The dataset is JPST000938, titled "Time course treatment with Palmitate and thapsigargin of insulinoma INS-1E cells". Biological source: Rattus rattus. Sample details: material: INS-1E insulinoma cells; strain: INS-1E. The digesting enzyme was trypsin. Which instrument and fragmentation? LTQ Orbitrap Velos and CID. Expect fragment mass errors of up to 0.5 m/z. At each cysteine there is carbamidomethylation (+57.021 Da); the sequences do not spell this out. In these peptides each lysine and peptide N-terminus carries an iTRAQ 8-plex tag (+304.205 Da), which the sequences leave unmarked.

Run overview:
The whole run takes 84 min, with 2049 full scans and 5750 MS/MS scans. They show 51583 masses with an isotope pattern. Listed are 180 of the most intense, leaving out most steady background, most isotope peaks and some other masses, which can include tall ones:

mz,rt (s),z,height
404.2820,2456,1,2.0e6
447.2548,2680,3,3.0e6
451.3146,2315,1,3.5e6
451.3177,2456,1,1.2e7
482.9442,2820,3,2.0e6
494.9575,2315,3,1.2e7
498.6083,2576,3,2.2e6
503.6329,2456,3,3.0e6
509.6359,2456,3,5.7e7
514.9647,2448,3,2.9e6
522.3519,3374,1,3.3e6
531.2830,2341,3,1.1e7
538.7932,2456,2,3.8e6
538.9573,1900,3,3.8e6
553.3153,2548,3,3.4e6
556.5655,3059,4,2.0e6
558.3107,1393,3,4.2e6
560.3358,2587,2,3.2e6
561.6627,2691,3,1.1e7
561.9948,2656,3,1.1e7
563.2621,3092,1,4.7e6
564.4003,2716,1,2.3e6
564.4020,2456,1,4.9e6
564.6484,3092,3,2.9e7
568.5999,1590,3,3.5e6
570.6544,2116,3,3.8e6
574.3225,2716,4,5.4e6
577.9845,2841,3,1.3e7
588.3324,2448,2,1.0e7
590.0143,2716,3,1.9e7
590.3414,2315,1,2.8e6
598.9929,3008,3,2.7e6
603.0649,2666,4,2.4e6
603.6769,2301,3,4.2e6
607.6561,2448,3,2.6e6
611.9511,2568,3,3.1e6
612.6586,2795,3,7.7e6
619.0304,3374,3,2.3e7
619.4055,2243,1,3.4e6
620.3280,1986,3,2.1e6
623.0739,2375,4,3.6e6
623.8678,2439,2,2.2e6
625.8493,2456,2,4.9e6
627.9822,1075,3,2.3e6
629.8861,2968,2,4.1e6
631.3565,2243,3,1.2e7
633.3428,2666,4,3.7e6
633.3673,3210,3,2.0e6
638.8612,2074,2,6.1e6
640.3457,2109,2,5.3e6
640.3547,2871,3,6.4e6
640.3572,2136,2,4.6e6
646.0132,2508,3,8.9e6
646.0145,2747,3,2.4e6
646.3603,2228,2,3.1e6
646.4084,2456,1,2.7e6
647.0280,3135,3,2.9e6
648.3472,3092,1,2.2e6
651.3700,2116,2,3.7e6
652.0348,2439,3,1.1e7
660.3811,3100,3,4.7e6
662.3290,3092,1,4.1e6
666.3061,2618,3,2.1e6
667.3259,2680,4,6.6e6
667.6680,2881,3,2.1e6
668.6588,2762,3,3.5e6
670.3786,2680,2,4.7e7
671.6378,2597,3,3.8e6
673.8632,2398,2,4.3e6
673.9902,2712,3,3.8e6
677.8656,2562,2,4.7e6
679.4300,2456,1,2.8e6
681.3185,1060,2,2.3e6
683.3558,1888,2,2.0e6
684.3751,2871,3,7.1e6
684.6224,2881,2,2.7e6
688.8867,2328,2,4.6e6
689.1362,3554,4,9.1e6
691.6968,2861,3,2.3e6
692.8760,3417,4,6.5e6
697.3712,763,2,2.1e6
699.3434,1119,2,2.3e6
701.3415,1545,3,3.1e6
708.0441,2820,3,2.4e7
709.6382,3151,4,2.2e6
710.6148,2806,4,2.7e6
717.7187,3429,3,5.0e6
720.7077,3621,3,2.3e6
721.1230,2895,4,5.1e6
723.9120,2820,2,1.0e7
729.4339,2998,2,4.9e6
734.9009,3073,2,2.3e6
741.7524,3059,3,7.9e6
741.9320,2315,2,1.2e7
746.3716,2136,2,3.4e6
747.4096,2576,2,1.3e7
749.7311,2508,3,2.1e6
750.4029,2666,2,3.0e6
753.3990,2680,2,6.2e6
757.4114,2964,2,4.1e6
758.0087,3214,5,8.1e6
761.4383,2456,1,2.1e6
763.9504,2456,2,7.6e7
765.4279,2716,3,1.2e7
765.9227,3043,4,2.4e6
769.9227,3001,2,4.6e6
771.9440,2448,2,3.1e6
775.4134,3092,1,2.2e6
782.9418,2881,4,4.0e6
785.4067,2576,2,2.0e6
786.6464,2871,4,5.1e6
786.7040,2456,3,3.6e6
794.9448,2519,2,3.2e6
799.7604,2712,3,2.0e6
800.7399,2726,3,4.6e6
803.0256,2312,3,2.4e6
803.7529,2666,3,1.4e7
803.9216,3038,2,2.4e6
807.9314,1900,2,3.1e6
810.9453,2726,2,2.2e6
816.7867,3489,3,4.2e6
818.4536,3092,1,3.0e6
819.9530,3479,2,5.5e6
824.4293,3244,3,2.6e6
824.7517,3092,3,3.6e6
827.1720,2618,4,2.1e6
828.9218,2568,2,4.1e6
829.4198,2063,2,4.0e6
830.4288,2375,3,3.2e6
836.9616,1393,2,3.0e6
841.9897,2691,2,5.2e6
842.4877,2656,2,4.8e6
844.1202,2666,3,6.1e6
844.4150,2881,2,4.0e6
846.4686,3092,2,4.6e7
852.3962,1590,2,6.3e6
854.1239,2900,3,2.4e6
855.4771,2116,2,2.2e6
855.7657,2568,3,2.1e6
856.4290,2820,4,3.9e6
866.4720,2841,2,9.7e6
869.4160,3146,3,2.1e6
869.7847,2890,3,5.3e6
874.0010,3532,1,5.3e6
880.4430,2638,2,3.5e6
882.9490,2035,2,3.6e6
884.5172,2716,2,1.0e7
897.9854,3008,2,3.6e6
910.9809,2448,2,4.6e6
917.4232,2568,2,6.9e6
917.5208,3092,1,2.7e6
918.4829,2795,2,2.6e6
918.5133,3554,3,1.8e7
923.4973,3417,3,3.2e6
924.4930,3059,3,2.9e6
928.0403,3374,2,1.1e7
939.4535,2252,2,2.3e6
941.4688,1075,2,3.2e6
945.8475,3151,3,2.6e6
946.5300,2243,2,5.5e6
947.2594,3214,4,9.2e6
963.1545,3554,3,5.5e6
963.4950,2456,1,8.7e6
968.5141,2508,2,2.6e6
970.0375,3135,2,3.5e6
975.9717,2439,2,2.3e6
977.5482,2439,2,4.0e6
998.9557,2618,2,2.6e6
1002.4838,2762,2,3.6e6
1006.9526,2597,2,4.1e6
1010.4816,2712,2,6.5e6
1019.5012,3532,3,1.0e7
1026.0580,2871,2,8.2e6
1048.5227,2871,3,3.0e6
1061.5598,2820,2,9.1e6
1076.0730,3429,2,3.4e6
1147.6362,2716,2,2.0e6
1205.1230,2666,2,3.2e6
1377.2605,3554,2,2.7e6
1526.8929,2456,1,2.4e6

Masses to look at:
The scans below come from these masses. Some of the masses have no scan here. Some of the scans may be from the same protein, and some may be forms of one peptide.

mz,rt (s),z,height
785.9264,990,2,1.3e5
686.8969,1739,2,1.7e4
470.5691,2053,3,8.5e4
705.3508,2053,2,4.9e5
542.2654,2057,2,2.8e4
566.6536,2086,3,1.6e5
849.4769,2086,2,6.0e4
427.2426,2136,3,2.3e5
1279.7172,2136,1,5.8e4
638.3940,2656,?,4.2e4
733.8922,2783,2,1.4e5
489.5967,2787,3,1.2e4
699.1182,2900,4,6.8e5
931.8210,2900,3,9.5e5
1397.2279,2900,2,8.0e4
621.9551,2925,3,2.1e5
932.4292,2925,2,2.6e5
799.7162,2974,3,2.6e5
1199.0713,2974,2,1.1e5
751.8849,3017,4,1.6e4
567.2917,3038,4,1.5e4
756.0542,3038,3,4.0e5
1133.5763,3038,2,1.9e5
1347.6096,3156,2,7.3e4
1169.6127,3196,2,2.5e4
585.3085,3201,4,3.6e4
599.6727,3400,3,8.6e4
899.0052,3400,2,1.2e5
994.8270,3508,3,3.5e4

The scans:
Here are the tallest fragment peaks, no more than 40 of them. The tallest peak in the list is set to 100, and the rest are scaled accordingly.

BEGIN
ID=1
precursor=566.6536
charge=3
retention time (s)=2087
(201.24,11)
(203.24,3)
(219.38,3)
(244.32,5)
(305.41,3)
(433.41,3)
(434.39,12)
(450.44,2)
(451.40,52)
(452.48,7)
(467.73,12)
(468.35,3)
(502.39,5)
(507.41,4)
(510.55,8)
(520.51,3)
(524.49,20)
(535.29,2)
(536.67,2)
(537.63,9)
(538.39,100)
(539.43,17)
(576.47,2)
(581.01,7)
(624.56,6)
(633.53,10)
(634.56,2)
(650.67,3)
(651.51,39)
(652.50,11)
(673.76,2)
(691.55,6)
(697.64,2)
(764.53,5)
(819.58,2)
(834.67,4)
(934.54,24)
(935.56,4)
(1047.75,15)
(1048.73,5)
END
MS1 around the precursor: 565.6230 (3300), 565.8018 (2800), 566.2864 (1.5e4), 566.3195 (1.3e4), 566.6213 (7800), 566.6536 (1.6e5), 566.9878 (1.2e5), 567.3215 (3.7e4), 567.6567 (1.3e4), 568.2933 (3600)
Putative peptide: EEQQDILSK
Match confidence: secure
Labelled peaks:
538.39: y2
451.40: y1
651.51: y3
934.54: b5
524.49: b6++
539.43: y2 iso1
1047.75: b6
434.39: b1 or y1-NH3
467.73: b5++
652.50: y3 iso1
452.48: y1 iso1
581.01: b7++
691.55: b3
1048.73: b6 iso1
764.53: y4
935.56: b5 iso1
520.51: y2-H2O
433.41: y1-H2O
535.29: a2
819.58: b4

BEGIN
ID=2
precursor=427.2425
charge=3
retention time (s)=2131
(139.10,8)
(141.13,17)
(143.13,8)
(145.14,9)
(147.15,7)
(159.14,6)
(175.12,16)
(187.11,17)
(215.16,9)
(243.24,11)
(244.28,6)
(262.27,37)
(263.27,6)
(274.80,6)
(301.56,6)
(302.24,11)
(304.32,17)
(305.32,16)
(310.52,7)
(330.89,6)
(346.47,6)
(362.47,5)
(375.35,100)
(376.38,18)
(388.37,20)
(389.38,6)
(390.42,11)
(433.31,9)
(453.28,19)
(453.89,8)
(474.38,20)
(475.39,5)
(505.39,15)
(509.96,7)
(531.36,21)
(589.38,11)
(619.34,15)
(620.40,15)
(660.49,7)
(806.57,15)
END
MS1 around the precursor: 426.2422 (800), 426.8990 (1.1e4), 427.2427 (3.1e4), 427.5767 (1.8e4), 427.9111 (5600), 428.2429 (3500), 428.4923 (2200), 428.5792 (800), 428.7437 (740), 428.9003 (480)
Putative peptide: TVDADVLSR
Match confidence: probable
Labelled peaks:
375.35: y3
262.27: y2
474.38: y4
388.37: y7++
453.28: b6++
376.38: y3 iso1
175.12: y1
620.40: b3
505.39: b2
806.57: b5
589.38: y5
660.49: y6
509.96: b7++
330.89: y6++
346.47: b4++
475.39: y4 iso1

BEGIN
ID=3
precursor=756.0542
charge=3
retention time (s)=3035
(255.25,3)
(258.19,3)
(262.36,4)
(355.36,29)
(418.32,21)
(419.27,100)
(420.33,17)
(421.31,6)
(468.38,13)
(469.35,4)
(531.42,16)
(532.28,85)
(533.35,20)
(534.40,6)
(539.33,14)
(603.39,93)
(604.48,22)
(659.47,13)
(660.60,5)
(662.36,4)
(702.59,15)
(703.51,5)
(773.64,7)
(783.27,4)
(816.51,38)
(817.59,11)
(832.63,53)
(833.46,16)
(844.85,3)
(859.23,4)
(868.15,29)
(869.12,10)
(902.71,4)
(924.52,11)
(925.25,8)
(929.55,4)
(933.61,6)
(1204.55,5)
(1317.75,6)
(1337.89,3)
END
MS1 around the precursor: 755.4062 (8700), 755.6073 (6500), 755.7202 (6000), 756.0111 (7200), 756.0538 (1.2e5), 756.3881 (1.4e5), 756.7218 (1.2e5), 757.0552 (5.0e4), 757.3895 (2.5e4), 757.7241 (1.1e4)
Putative peptide: LLQNCSDDSLNVALPM[Oxidation]R
Match confidence: secure
Labelled peaks:
419.27: y3
603.39: y5
532.28: y4
832.63: b12++
816.51: y7
868.15: b13++
604.48: y5 iso1
418.32: b1
533.35: y4 iso1
420.33: y3 iso1
531.42: b2
702.59: y6
659.47: b3
924.52: b14++
817.59: y7 iso1
925.25: y16++
773.64: b4
933.61: b5
660.60: b3 iso1
703.51: y6 iso1
929.55: y8

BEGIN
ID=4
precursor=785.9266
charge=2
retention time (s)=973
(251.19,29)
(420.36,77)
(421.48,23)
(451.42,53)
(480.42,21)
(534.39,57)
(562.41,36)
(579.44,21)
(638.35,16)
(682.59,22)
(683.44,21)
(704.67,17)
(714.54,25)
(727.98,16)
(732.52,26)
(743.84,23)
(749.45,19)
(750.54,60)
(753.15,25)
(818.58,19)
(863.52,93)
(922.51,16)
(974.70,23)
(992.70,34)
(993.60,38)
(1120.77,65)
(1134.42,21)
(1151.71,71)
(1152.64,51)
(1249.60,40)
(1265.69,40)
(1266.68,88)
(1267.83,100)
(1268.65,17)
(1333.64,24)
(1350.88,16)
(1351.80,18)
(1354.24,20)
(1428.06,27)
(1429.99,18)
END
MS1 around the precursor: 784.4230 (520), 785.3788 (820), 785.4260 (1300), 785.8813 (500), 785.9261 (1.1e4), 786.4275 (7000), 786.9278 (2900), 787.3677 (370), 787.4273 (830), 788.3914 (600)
Putative peptide: DNSELEQK
Match confidence: secure
Labelled peaks:
863.52: b5
420.36: b1
1151.71: y7
1120.77: b7
750.54: b4
534.39: b2
451.42: y1
1152.64: y7 iso1
562.41: y2-NH3
992.70: b6
732.52: b4-H2O
421.48: b1 iso1
974.70: b6-H2O
579.44: y2

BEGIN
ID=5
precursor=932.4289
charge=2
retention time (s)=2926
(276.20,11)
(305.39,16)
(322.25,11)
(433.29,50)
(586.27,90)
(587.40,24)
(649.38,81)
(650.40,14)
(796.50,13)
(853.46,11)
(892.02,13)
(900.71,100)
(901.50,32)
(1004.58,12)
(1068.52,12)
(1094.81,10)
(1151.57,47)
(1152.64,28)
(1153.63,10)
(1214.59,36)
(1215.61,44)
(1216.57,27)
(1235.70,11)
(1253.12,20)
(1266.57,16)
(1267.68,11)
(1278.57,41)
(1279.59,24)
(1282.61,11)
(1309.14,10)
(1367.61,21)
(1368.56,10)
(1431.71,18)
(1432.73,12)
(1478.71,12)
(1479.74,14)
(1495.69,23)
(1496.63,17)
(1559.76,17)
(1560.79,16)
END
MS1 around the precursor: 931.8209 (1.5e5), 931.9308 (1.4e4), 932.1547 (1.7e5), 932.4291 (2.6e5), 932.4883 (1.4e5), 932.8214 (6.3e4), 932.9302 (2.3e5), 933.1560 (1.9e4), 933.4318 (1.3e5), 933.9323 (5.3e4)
Putative peptide: QTDFGM[Oxidation]YDYFTR
Match confidence: secure
Labelled peaks:
586.27: y4
649.38: b3
433.29: b1
1215.61: y9
1278.57: b8
1216.57: y9 iso1
587.40: y4 iso1
1279.59: b8 iso1
1431.71: y11
650.40: b3 iso1
796.50: b4
1068.52: y8
1432.73: y11 iso1
853.46: b5
276.20: y2

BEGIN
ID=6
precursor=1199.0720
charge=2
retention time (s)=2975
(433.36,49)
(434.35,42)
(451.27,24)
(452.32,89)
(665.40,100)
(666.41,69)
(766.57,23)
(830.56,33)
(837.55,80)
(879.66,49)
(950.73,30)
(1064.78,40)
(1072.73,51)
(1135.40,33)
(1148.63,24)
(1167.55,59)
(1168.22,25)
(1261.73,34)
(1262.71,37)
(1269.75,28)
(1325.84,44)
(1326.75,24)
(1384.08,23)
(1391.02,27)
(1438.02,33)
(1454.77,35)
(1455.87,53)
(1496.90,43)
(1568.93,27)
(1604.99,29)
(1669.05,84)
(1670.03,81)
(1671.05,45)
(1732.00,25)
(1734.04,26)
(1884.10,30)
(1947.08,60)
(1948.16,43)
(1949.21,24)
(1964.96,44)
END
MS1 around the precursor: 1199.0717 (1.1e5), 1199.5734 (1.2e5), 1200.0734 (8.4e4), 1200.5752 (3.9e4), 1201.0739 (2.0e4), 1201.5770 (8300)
Putative peptide: M[Oxidation]SQYLENM[Oxidation]NIGDTIEFR
Match confidence: secure
Labelled peaks:
665.40: y5
452.32: b1
837.55: y7
1947.08: b14
1072.73: b6
1325.84: y11
1948.16: b14 iso1
1064.78: y9
1454.77: y12
830.56: b4
950.73: y8
1326.75: y11 iso1
451.27: y3

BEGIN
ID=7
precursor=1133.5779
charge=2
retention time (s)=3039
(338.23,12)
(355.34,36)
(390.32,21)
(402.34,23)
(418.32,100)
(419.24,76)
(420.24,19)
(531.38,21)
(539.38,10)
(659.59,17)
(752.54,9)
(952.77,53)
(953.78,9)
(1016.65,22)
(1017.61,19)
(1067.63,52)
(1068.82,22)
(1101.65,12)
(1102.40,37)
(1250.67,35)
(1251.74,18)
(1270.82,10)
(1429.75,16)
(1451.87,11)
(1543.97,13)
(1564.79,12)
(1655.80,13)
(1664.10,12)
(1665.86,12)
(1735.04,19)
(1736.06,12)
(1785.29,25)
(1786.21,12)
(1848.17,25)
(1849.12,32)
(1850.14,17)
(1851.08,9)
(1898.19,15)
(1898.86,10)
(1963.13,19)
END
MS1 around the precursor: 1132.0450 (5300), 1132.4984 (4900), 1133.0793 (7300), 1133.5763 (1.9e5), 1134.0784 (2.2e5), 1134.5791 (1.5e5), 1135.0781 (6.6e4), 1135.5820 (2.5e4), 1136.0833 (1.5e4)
Same neutral mass as scan 3, at another charge and at about the same time. Shared peaks include that scan's b1, b2 and b3.
Putative peptide: LLQNCSDDSLNVALPM[Oxidation]R
Match confidence: secure
Labelled peaks:
418.32: b1
1250.67: b8
1849.12: y16
1848.17: b14
402.34: y3-NH3
1016.65: y9
390.32: a1
531.38: b2
1735.04: b13
1251.74: b8 iso1
659.59: b3
1850.14: y16 iso1
1736.06: b13 iso1
1564.79: b11
1664.10: b12

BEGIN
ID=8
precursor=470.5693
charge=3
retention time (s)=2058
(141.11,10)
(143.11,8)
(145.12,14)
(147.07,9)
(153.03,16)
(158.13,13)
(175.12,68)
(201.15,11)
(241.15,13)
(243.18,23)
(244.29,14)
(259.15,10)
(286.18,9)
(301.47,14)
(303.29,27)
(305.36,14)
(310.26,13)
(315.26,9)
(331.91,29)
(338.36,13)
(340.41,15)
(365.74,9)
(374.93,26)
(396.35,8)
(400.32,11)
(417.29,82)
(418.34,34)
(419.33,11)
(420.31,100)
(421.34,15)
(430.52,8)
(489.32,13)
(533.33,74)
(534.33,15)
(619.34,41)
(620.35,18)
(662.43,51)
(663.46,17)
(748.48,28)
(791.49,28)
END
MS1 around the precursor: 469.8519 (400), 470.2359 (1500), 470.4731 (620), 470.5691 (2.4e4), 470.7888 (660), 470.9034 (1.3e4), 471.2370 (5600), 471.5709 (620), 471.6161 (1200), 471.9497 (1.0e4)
Putative peptide: QWEETQER
Match confidence: secure
Labelled peaks:
533.33: y4
175.12: y1
662.43: y5
619.34: b2
331.91: y5++
791.49: y6
748.48: b3
620.35: b2 iso1
663.46: y5 iso1
534.33: y4 iso1
489.32: y7++
158.13: y1-NH3
286.18: y2-H2O
430.52: b4-H2O++
396.35: y6++

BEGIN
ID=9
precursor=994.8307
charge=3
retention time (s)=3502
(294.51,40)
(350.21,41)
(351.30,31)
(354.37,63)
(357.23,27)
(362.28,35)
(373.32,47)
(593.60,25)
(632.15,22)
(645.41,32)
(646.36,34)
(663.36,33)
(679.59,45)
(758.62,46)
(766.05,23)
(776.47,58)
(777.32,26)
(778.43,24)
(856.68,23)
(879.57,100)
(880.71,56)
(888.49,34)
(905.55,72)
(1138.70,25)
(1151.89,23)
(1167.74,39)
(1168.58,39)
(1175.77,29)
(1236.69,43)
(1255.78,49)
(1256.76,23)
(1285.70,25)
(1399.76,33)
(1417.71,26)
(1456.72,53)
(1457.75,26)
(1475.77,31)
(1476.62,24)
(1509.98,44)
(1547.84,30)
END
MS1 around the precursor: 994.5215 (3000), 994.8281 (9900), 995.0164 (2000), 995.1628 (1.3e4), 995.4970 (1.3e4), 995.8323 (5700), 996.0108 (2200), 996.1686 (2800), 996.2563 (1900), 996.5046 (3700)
Putative peptide: TTTASLVCQELGYSYVELNASDTR
Match confidence: probable
Labelled peaks:
879.57: b6
905.55: y8
776.47: y7
880.71: b6 iso1
373.32: y3-H2O
679.59: b4
1236.69: y11-H2O
1167.74: y10
646.36: y6-NH3
888.49: y8-NH3
663.36: y6
645.41: y6-H2O
1417.71: y12
777.32: y7 iso1
1138.70: b8
1151.89: b18-H2O++

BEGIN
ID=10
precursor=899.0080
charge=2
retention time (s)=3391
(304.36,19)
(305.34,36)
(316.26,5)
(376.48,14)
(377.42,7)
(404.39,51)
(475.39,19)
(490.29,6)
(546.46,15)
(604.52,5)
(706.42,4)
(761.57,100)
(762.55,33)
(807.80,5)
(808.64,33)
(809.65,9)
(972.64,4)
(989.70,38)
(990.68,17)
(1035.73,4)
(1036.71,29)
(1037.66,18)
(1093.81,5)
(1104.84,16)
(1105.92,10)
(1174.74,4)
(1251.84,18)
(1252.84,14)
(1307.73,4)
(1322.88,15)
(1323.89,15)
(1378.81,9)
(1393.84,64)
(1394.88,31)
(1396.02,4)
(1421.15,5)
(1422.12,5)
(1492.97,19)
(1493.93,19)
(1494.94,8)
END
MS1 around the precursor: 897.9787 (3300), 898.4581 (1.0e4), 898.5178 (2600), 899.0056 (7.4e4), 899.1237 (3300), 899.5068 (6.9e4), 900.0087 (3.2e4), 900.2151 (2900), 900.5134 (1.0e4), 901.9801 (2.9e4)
Putative peptide: VAAFDLDGTLITTR
Match confidence: secure
Labelled peaks:
761.57: y7
1393.84: y13
404.39: b1
989.70: y9
808.64: b5
762.55: y7 iso1
1394.88: y13 iso1
1036.71: b7
1493.93: a12
475.39: b2
1037.66: b7 iso1
1251.84: y11
990.68: y9 iso1
1104.84: y10
546.46: b3
1323.89: y12 iso1
1322.88: y12
1252.84: y11 iso1
376.48: a1
1105.92: y10 iso1
809.65: b5 iso1
490.29: y4
1093.81: b8
1307.73: b10
972.64: y9-NH3

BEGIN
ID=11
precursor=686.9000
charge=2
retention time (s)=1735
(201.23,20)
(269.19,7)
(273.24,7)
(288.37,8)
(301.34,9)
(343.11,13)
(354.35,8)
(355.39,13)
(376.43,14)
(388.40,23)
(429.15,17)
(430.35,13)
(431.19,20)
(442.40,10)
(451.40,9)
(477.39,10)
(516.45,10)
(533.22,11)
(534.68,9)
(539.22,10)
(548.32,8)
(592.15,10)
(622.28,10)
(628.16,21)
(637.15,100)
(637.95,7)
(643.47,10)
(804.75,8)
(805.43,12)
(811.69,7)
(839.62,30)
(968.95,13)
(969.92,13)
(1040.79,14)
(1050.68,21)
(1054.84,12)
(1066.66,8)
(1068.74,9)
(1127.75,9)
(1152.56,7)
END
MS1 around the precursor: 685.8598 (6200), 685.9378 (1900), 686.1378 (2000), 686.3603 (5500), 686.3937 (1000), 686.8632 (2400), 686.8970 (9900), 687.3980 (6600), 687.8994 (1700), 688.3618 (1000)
Putative peptide: unidentified

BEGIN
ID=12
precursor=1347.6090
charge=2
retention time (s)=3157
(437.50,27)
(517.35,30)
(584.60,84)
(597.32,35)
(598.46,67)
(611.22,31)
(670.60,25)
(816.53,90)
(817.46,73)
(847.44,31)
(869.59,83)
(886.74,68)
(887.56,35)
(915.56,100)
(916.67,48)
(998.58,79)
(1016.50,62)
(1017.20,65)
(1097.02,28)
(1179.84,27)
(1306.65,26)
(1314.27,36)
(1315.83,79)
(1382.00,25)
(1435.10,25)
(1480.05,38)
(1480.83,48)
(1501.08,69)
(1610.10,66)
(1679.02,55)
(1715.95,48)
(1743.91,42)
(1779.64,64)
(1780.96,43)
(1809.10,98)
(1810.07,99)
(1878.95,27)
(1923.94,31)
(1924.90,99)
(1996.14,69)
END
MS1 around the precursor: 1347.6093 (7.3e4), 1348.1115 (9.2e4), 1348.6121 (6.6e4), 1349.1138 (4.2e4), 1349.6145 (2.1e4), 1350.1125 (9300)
Putative peptide: CFGFVTYSNVEEADAAM[Oxidation]AASPH
Match confidence: favoured
Other contenders: CFGFVTYSNVEEADAAMAASP[Oxidation]H [outside chance]; CFGFVTYSNVEEADAAMAASPH[Oxidation] [outside chance]
The peaks do not settle the modification site.
Labelled peaks (top candidate):
915.56: b5
1810.07: b13 iso1
1809.10: b13
816.53: b4
584.60: a2
998.58: b6-H2O
886.74: y9
1779.64: y17
1016.50: b6
1679.02: y16
916.67: b5 iso1
1480.05: b10
887.56: y9 iso1
1923.94: b14
1878.95: y18
437.50: a1
1179.84: b7

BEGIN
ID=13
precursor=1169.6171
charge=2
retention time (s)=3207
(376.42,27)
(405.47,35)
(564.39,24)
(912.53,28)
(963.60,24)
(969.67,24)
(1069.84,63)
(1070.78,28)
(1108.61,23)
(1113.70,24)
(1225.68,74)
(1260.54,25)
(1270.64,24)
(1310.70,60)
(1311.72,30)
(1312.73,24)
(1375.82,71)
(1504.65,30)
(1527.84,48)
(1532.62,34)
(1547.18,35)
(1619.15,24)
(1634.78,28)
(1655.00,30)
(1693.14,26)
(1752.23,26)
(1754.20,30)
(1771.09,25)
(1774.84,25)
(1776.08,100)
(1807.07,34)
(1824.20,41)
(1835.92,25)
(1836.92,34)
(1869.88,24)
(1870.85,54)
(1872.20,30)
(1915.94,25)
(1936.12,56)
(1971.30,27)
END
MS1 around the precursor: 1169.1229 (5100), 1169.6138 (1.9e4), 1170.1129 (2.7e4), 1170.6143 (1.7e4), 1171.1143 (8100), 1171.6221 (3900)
Putative peptide: VVSNFM[Oxidation]DFDENGVLK
Match confidence: secure
Labelled peaks:
1225.68: y8
1375.82: b9
1870.85: b14-NH3
1836.92: y13 iso1
1504.65: b10
1634.78: y11
376.42: a1
1260.54: b8
1835.92: y13
1774.84: b13
1113.70: b7
564.39: y2
963.60: y6
1869.88: b14-H2O

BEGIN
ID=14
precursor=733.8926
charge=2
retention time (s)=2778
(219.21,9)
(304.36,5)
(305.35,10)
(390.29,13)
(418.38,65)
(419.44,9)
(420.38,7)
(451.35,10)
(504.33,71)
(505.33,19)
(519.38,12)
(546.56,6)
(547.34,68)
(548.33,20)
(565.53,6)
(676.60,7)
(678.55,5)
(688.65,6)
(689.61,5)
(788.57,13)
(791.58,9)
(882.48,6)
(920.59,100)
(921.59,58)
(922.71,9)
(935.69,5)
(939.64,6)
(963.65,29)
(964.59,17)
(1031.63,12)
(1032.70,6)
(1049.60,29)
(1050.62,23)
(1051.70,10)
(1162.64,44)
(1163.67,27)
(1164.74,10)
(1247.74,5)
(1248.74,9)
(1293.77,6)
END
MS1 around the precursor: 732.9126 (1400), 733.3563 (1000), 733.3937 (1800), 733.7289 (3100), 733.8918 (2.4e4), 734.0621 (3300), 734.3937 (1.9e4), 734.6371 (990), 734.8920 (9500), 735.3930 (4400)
Putative peptide: LEPFGDVTER
Match confidence: secure
Labelled peaks:
920.59: y8
504.33: y4
547.34: b2
418.38: b1
921.59: y8 iso1
963.65: b6
1049.60: y9
1050.62: y9 iso1
548.33: b2 iso1
505.33: y4 iso1
964.59: b6 iso1
390.29: a1
519.38: a2
1031.63: y9-H2O
419.44: b1 iso1
791.58: b4
676.60: y6
1032.70: y9-H2O iso1
935.69: a6
304.36: y2

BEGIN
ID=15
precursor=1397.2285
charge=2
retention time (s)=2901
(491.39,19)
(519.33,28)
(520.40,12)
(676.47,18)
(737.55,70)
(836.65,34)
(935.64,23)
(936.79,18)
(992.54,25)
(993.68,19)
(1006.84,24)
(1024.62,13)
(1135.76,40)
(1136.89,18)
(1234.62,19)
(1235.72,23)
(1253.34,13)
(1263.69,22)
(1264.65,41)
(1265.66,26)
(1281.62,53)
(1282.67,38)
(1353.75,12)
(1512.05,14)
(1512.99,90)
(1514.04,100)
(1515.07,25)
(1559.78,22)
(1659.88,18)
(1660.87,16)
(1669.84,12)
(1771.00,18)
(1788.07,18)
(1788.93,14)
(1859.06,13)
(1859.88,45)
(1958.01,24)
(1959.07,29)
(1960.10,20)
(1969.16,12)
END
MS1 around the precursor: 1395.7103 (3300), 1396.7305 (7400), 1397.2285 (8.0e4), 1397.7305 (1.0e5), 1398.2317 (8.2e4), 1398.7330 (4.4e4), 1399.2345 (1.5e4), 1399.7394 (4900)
Putative peptide: KVVAEVYDQERFDNSDLSA
Match confidence: probable
Labelled peaks:
1514.04: b8 iso1
1512.99: b8
737.55: b1
1281.62: y11
1264.65: y11-NH3
1135.76: b5
1282.67: y11 iso1
836.65: b2
1959.07: y17 iso1
1265.66: y11-NH3 iso1
1006.84: b4
1958.01: y17
935.64: b3
1559.78: y13
1263.69: y11-H2O
1234.62: b6
1788.07: y15
1136.89: b5 iso1
936.79: b3 iso1
1788.93: y15 iso1
1859.06: y16
1024.62: y9

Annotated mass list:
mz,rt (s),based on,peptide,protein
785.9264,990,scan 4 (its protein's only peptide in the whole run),DNSELEQK,Rad50 (rests on one peptide)
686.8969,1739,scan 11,unknown,-
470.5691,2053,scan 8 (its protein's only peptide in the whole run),QWEETQER,Adamts5 (rests on one peptide)
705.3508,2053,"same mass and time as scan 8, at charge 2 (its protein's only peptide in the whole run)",QWEETQER,Adamts5 (rests on one peptide)
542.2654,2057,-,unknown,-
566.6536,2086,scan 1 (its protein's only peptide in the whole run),EEQQDILSK,Gak (rests on one peptide)
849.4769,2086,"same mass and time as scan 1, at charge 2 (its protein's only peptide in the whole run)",EEQQDILSK,Gak (rests on one peptide)
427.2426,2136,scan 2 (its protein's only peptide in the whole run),TVDADVLSR,Ncln (rests on one peptide)
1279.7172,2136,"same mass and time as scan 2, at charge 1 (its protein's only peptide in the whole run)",TVDADVLSR,Ncln (rests on one peptide)
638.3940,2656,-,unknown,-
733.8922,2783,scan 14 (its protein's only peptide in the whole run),LEPFGDVTER,Galnt12 (rests on one peptide)
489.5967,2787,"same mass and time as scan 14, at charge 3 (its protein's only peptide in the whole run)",LEPFGDVTER,Galnt12 (rests on one peptide)
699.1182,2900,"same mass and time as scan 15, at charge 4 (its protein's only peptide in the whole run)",KVVAEVYDQERFDNSDLSA,Puf60 (rests on one peptide)
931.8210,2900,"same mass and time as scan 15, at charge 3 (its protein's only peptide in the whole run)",KVVAEVYDQERFDNSDLSA,Puf60 (rests on one peptide)
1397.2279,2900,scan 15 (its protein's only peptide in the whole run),KVVAEVYDQERFDNSDLSA,Puf60 (rests on one peptide)
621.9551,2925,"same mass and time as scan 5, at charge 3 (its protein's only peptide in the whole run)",QTDFGM[Oxidation]YDYFTR,Pi4ka (rests on one peptide)
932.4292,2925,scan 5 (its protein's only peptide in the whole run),QTDFGM[Oxidation]YDYFTR,Pi4ka (rests on one peptide)
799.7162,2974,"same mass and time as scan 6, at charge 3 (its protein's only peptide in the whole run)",M[Oxidation]SQYLENM[Oxidation]NIGDTIEFR,Cyb5r3 (rests on one peptide)
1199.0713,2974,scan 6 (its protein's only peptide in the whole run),M[Oxidation]SQYLENM[Oxidation]NIGDTIEFR,Cyb5r3 (rests on one peptide)
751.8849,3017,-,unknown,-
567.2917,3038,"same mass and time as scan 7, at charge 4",LLQNCSDDSLNVALPM[Oxidation]R,Ube3c
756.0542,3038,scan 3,LLQNCSDDSLNVALPM[Oxidation]R,Ube3c
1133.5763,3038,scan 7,LLQNCSDDSLNVALPM[Oxidation]R,Ube3c
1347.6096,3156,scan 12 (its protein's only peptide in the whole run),CFGFVTYSNVEEADAAM[Oxidation]AASPH (site uncertain),Hnrnpa0 (rests on one peptide)
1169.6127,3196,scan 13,VVSNFM[Oxidation]DFDENGVLK,Nt5c3a
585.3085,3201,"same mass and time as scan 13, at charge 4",VVSNFM[Oxidation]DFDENGVLK,Nt5c3a
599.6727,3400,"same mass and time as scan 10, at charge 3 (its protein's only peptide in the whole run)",VAAFDLDGTLITTR,Pnkp (rests on one peptide)
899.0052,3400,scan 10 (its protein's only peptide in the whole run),VAAFDLDGTLITTR,Pnkp (rests on one peptide)
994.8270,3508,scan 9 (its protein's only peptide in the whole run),TTTASLVCQELGYSYVELNASDTR,Rfc1 (rests on one peptide)